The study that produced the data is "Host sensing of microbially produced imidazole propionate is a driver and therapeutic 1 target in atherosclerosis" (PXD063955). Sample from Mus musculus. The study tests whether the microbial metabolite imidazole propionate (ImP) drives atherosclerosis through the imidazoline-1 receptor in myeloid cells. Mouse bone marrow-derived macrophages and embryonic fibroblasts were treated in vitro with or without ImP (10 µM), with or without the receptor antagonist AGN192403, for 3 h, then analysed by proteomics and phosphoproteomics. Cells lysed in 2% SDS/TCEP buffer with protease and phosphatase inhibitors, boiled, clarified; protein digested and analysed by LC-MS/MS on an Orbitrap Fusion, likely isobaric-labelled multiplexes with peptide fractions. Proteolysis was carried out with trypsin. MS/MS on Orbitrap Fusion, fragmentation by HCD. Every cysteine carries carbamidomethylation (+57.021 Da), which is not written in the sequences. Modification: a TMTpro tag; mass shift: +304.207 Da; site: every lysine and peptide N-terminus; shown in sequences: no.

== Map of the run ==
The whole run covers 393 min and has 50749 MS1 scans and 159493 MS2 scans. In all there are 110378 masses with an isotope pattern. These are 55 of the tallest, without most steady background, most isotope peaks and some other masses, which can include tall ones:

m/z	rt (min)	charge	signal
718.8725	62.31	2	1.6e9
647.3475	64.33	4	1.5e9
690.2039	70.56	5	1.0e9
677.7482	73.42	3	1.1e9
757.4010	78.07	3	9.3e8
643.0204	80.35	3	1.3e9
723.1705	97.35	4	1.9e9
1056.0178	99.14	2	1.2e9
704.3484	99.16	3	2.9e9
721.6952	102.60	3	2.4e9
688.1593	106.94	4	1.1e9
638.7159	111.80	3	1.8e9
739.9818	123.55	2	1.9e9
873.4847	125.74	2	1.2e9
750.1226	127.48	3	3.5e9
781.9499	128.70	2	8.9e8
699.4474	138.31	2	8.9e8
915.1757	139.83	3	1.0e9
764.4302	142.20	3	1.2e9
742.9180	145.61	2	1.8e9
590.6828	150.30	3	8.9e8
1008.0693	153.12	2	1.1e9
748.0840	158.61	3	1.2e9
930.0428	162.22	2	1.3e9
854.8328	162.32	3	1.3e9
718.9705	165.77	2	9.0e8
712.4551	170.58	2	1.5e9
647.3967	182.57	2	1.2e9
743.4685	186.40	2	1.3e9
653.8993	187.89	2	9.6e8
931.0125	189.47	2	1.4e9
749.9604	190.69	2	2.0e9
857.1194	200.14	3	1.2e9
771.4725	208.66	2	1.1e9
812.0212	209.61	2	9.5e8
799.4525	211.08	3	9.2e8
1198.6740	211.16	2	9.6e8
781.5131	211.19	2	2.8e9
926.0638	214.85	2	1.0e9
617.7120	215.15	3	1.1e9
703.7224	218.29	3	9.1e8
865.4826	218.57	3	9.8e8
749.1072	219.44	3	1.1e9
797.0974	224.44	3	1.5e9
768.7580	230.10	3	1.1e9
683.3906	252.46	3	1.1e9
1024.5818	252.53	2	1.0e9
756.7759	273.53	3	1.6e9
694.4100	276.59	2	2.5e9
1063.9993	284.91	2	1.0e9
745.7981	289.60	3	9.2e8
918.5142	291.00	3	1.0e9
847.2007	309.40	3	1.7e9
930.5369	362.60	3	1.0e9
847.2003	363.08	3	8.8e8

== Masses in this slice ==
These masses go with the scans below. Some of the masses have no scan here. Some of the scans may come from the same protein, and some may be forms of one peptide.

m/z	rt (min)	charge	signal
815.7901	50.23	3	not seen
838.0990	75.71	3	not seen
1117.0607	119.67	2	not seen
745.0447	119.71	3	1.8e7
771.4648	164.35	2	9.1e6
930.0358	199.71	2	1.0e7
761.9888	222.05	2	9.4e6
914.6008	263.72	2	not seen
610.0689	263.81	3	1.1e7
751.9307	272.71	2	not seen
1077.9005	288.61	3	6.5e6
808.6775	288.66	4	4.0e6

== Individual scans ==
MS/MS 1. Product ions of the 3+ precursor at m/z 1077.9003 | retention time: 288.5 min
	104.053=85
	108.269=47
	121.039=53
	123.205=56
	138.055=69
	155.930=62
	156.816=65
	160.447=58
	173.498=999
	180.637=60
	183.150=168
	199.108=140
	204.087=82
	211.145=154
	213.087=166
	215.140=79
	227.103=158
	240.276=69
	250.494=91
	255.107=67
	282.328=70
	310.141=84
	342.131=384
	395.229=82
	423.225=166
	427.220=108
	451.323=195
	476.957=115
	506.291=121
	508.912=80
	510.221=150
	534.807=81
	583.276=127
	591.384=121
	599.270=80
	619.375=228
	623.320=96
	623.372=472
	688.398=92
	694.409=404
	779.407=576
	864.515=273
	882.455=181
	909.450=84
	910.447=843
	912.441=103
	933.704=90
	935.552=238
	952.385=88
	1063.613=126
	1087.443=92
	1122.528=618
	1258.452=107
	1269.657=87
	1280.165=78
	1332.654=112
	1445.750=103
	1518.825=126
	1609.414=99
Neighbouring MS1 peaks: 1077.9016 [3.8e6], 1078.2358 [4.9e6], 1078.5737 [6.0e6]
Hits:
- SNICMPDPLLTPAPEDIQAGLAGDK, high
Peak identities: 104.053 (imm M), 183.150 (internal-PL-28), 199.108 (internal-TP), 211.145 (internal-PL), 213.087 (internal-PD), 215.140 (internal-LT), 227.103 (internal-PE), 310.141 (internal-PDP), 342.131 (internal-PED), 423.225 (internal-PDPL), 451.323 (y1), 506.291 (b2), 510.221 (internal-PAPED), 583.276 (internal-PEDIQ), 591.384 (a3), 619.375 (b3), 623.372 (y3), 694.409 (y4), 779.407 (b4), 864.515 (y6), 882.455 (a5), 910.447 (b5), 935.552 (y7), 1063.613 (y8), 1122.528 (b7), 1445.750 (b10)

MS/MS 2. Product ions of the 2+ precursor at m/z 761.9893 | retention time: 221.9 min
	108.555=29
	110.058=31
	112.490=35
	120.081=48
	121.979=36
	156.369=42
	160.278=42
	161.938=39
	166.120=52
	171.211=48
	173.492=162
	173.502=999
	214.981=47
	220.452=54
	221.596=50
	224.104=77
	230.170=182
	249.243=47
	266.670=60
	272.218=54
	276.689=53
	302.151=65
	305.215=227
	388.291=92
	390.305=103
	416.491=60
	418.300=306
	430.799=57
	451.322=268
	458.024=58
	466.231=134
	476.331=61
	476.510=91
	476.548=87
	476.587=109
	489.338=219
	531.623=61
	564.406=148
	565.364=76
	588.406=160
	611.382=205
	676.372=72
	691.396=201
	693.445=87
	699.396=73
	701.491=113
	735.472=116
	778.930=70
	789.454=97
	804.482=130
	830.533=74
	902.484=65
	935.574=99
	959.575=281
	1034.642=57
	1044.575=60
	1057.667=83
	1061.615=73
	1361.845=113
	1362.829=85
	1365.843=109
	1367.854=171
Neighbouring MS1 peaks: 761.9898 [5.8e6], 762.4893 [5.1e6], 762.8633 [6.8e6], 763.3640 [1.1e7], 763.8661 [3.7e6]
Hits:
- LAVLEEIK, high
Peak identities: 305.215 (cleaved tag), 390.305 (a1), 418.300 (b1), 451.322 (y1), 489.338 (b2), 564.406 (y2), 588.406 (b3), 693.445 (y3), 701.491 (b4), 804.482 (y4-18), 830.533 (b5), 935.574 (y5), 959.575 (b6), 1034.642 (y6)

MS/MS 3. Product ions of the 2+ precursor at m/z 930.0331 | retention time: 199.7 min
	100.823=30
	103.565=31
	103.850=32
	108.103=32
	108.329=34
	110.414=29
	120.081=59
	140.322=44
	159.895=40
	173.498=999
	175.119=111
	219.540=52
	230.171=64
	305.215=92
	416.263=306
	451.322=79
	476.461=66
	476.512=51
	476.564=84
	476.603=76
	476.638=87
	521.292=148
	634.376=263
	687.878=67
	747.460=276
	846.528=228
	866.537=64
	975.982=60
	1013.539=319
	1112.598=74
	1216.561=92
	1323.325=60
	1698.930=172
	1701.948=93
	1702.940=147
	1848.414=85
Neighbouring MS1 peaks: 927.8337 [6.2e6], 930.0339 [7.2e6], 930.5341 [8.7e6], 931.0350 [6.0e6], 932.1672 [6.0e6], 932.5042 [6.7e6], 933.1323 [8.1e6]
Hits:
- SELLVPGSQLDLGAR, fairly high
Peak identities: 175.119 (y1), 305.215 (cleaved tag), 416.263 (y4), 521.292 (b2), 634.376 (b3), 747.460 (b4), 846.528 (b5), 1013.539 (y10)

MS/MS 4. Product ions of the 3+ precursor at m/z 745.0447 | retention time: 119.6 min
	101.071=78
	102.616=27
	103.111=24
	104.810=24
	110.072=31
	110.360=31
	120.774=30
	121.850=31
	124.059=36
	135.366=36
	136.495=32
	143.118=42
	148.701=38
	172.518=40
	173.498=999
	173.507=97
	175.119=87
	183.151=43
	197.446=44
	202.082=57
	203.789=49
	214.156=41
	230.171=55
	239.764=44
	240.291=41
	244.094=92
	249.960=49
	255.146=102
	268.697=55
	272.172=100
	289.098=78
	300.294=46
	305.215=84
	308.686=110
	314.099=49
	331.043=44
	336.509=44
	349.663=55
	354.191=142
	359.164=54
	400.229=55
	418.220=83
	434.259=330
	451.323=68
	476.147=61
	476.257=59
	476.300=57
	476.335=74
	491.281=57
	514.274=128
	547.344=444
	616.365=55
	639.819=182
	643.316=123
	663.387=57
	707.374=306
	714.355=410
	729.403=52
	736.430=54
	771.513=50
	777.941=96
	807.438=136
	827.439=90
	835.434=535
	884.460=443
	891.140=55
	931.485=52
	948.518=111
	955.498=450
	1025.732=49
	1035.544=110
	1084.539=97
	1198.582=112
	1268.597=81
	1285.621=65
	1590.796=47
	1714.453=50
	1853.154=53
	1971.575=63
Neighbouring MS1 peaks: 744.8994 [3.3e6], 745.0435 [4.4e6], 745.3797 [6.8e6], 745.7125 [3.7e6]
Hits:
- EICQLSNEAGIAENQPR, high
Peak identities: 101.071 (imm Q), 175.119 (y1), 202.082 (internal-SN), 244.094 (internal-NE), 255.146 (y2-17), 272.172 (y2), 289.098 (internal-CQ), 305.215 (cleaved tag), 400.229 (y3), 434.259 (b1), 514.274 (y4), 547.344 (b2), 643.316 (y5), 707.374 (b3), 714.355 (y6), 807.438 (a4), 827.439 (y7), 835.434 (b4), 884.460 (y8), 931.485 (b5-17), 948.518 (b5), 955.498 (y9), 1035.544 (b6), 1084.539 (y10), 1198.582 (y11), 1268.597 (y12-17), 1285.621 (y12)

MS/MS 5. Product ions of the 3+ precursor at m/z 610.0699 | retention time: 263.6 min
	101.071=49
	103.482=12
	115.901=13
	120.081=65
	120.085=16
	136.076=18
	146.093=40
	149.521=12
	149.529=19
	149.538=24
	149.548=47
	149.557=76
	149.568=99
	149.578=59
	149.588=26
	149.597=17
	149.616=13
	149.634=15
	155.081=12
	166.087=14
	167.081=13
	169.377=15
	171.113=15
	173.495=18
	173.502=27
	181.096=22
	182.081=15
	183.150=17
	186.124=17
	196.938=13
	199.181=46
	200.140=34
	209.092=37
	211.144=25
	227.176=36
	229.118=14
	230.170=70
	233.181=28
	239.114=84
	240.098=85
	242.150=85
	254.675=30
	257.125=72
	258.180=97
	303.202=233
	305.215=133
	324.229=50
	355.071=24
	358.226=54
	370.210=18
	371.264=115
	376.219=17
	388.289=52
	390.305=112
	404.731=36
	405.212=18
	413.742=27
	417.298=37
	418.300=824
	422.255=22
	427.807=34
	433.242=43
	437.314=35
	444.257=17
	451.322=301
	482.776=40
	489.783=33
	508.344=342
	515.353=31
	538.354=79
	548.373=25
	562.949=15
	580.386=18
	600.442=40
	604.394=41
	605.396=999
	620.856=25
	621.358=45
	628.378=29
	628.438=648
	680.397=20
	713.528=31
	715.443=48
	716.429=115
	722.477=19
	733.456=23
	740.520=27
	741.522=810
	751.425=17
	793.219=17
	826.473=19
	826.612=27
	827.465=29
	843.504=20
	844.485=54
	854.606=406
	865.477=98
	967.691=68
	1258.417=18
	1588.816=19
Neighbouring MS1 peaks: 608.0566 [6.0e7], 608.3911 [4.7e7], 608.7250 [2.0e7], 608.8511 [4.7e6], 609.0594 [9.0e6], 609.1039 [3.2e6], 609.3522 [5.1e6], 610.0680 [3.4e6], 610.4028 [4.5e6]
Hits:
- IPILLIQQPGK, high
Peak identities: 101.071 (imm Q), 155.081 (internal-PG), 183.150 (internal-PI-28), 199.181 (internal-IL-28), 211.144 (internal-PI), 227.176 (internal-IL), 242.150 (internal-IQ), 254.675 (y2^2), 257.125 (internal-QQ), 303.202 (y3^2), 305.215 (cleaved tag), 324.229 (internal-PIL), 370.210 (internal-IQQ), 390.305 (a1), 418.300 (b1), 437.314 (internal-PILL), 451.322 (y1), 508.344 (y2), 515.353 (b2), 600.442 (a3), 604.394 (parent-17^3), 605.396 (y3), 628.438 (b3), 713.528 (a4), 715.443 (y4-18), 716.429 (y4-17), 733.456 (y4), 741.522 (b4), 826.612 (a5), 844.485 (y5-17), 854.606 (b5), 967.691 (b6)

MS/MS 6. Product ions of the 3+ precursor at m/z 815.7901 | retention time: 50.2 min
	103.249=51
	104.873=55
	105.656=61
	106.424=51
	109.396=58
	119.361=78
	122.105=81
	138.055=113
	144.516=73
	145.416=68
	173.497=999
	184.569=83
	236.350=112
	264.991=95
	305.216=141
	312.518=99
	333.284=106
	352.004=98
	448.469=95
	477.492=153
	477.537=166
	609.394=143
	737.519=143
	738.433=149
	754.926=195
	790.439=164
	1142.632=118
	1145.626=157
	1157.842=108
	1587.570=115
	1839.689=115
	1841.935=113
Hits:
- KPEVTGCQAQEGTK, fairly high
Peak identities: 305.216 (cleaved tag), 609.394 (y3), 737.519 (b1), 738.433 (y4), 754.926 (b8^2), 790.439 (b9^2)

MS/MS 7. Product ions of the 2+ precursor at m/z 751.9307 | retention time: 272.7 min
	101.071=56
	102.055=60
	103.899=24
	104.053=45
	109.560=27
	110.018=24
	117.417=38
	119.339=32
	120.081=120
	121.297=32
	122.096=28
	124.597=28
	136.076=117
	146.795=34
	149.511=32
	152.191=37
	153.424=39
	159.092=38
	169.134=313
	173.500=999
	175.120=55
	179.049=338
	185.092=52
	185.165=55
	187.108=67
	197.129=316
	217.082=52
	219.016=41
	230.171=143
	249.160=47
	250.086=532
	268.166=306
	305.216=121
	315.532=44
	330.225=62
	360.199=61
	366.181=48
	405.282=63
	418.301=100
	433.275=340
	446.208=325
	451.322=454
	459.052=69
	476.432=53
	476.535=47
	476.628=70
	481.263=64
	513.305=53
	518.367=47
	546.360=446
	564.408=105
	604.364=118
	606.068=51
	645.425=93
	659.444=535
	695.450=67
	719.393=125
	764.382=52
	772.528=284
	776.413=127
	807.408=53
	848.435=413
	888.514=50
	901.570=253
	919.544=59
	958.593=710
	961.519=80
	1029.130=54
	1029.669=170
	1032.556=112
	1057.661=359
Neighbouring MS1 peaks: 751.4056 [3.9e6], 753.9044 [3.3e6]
Hits:
- QLLLEGVPVAC, high
Peak identities: 101.071 (imm Q), 102.055 (imm E), 169.134 (internal-VP-28), 179.049 (y1), 197.129 (internal-VP), 250.086 (y2), 268.166 (internal-PVA), 305.216 (cleaved tag), 405.282 (a1), 433.275 (b1), 446.208 (y4), 518.367 (a2), 546.360 (b2), 659.444 (b3), 772.528 (b4), 901.570 (b5), 958.593 (b6), 1029.669 (a7), 1057.661 (b7)

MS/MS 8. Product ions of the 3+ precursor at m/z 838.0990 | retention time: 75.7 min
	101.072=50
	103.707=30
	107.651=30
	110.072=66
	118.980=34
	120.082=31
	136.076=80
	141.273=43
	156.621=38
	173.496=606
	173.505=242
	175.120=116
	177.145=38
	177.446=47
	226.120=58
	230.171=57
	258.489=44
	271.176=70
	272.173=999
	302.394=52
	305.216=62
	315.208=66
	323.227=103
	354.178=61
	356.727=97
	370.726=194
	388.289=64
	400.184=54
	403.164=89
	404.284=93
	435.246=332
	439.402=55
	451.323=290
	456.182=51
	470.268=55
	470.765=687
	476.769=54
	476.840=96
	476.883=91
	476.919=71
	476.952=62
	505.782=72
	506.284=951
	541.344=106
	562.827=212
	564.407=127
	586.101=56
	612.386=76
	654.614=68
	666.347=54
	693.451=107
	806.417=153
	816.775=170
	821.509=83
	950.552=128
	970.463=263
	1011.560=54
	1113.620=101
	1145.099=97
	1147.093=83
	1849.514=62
Hits:
- VHAQEAAIIASM[+15.9949]PGAQETDPR, high
Peak identities: 101.072 (imm Q), 110.072 (imm H), 175.120 (y1), 226.120 (internal-PGA), 271.176 (b2^2), 272.173 (y2), 305.216 (cleaved tag), 354.178 (internal-PGAQ), 370.726 (b4^2), 400.184 (y7-17^2), 404.284 (b1), 435.246 (b5^2), 470.765 (b6^2), 506.284 (b7^2), 541.344 (b2), 562.827 (b8^2), 612.386 (b3), 816.775 (parent-64^3), 970.463 (y9), 1011.560 (b7)

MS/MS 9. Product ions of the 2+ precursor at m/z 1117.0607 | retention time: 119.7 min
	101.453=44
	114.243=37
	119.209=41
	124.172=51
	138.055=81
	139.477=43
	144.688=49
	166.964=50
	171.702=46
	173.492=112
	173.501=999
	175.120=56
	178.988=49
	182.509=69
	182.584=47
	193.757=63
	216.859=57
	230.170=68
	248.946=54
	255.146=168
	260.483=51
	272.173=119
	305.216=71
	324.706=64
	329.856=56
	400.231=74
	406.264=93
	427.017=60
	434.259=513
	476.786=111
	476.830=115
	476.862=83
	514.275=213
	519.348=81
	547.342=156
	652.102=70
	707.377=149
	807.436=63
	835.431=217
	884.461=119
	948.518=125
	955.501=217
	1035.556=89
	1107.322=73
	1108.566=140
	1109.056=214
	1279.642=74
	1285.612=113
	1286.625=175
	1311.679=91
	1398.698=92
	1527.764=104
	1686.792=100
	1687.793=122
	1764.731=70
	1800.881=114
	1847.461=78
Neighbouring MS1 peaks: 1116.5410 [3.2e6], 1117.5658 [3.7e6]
The same neutral mass as scan 4, in a different charge state and at about the same time. The peaks in common include that scan's b6, y1, y2, y3, y4, y8, y9 and y12.
Hits:
- EICQLSNEAGIAENQPR, high
Peak identities: 175.120 (y1), 255.146 (y2-17), 272.173 (y2), 305.216 (cleaved tag), 400.231 (y3), 406.264 (a1), 434.259 (b1), 514.275 (y4), 519.348 (a2), 547.342 (b2), 707.377 (b3), 807.436 (a4), 835.431 (b4), 884.461 (y8), 948.518 (b5), 955.501 (y9), 1035.556 (b6), 1108.566 (parent-17^2), 1285.612 (y12), 1286.625 (y12+i), 1398.698 (y13), 1686.792 (y15), 1687.793 (y15+i)

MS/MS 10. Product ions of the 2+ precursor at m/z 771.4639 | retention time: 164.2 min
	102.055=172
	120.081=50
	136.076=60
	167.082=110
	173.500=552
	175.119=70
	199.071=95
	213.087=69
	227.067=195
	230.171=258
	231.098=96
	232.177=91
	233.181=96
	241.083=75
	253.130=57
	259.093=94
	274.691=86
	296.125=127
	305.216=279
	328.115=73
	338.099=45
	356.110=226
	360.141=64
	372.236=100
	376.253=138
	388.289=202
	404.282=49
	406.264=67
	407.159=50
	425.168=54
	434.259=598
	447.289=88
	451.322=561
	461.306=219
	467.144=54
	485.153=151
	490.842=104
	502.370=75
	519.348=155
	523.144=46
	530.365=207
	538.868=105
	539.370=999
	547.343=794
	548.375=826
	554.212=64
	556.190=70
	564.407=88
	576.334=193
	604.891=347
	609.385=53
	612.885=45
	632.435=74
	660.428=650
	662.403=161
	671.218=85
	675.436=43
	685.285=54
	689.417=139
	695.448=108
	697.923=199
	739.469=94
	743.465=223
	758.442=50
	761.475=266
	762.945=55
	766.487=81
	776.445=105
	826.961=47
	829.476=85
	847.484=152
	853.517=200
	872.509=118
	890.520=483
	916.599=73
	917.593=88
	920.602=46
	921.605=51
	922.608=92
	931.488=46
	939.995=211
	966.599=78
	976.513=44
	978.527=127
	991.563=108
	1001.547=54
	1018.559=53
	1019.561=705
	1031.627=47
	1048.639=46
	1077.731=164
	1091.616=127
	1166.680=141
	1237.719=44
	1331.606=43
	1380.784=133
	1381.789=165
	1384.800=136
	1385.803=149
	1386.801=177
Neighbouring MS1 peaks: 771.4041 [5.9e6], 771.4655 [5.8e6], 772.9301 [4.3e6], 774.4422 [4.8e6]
Hits:
- AAEISAMLK, high
Peak identities: 102.055 (imm E), 305.216 (cleaved tag), 376.253 (b1), 447.289 (b2), 451.322 (y1), 564.407 (y2), 576.334 (b3), 689.417 (b4), 695.448 (y3), 758.442 (b5-18), 762.945 (parent-17^2), 766.487 (y4), 776.445 (b5), 829.476 (b6-18), 847.484 (b6), 853.517 (y5), 966.599 (y6), 978.527 (b7), 1091.616 (b8), 1166.680 (y8)

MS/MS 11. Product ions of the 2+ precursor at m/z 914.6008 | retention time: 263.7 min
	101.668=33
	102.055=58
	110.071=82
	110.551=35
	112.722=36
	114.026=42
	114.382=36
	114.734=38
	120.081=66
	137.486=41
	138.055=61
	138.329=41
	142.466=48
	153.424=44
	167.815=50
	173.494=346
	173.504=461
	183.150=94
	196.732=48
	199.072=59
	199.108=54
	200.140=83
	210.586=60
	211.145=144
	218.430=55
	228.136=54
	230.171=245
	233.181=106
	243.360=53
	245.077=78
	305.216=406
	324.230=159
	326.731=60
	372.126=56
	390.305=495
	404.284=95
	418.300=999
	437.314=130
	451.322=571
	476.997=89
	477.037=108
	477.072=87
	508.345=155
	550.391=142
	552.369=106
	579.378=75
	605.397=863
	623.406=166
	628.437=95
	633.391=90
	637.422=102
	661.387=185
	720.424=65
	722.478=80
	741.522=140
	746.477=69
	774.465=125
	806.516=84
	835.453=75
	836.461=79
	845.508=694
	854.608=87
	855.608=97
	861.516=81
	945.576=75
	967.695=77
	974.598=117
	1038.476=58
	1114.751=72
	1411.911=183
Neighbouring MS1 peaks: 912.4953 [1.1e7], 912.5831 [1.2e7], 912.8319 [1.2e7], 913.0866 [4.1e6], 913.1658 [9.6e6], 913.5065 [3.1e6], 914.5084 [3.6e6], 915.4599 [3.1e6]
The same neutral mass as scan 5, in a different charge state and at about the same time. The peaks in common include that scan's b1, b3, b4, b5, b6, y1, y2 and y3.
Hits:
- IPILLIQQPGK, high
Peak identities: 305.216 (cleaved tag), 324.230 (internal-PIL), 390.305 (a1), 418.300 (b1), 437.314 (internal-PILL), 451.322 (y1), 508.345 (y2), 605.397 (y3), 628.437 (b3), 741.522 (b4), 854.608 (b5), 861.516 (y5), 967.695 (b6), 974.598 (y6)

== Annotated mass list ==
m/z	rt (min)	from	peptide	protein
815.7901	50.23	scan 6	KPEVTGCQAQEGTK	Pop1
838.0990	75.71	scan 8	VHAQEAAIIASM[+15.9949]PGAQETDPR	Pop1
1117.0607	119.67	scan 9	EICQLSNEAGIAENQPR	Pop1
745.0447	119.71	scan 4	EICQLSNEAGIAENQPR	Pop1
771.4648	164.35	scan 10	AAEISAMLK	Pop1
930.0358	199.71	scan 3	SELLVPGSQLDLGAR	Pop1
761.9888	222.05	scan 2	LAVLEEIK	Pop1
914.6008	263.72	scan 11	IPILLIQQPGK	Pop1
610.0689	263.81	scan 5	IPILLIQQPGK	Pop1
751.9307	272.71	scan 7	QLLLEGVPVAC	Pop1
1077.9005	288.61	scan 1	SNICMPDPLLTPAPEDIQAGLAGDK	Pop1
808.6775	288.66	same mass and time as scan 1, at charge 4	SNICMPDPLLTPAPEDIQAGLAGDK	Pop1

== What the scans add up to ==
- Scans 1, 2, 3, 4, 5, 6, 7, 8, 9, 10 and 11: 9 peptides of Processing of 1, ribonuclease P/MRP family, (S. cerevisiae) (Pop1, Q8K205). These scans cover residues 112-120, 337-344, 355-379, 568-578, 607-621, 625-635, 749-769 and 779-809 of its 1045 residues.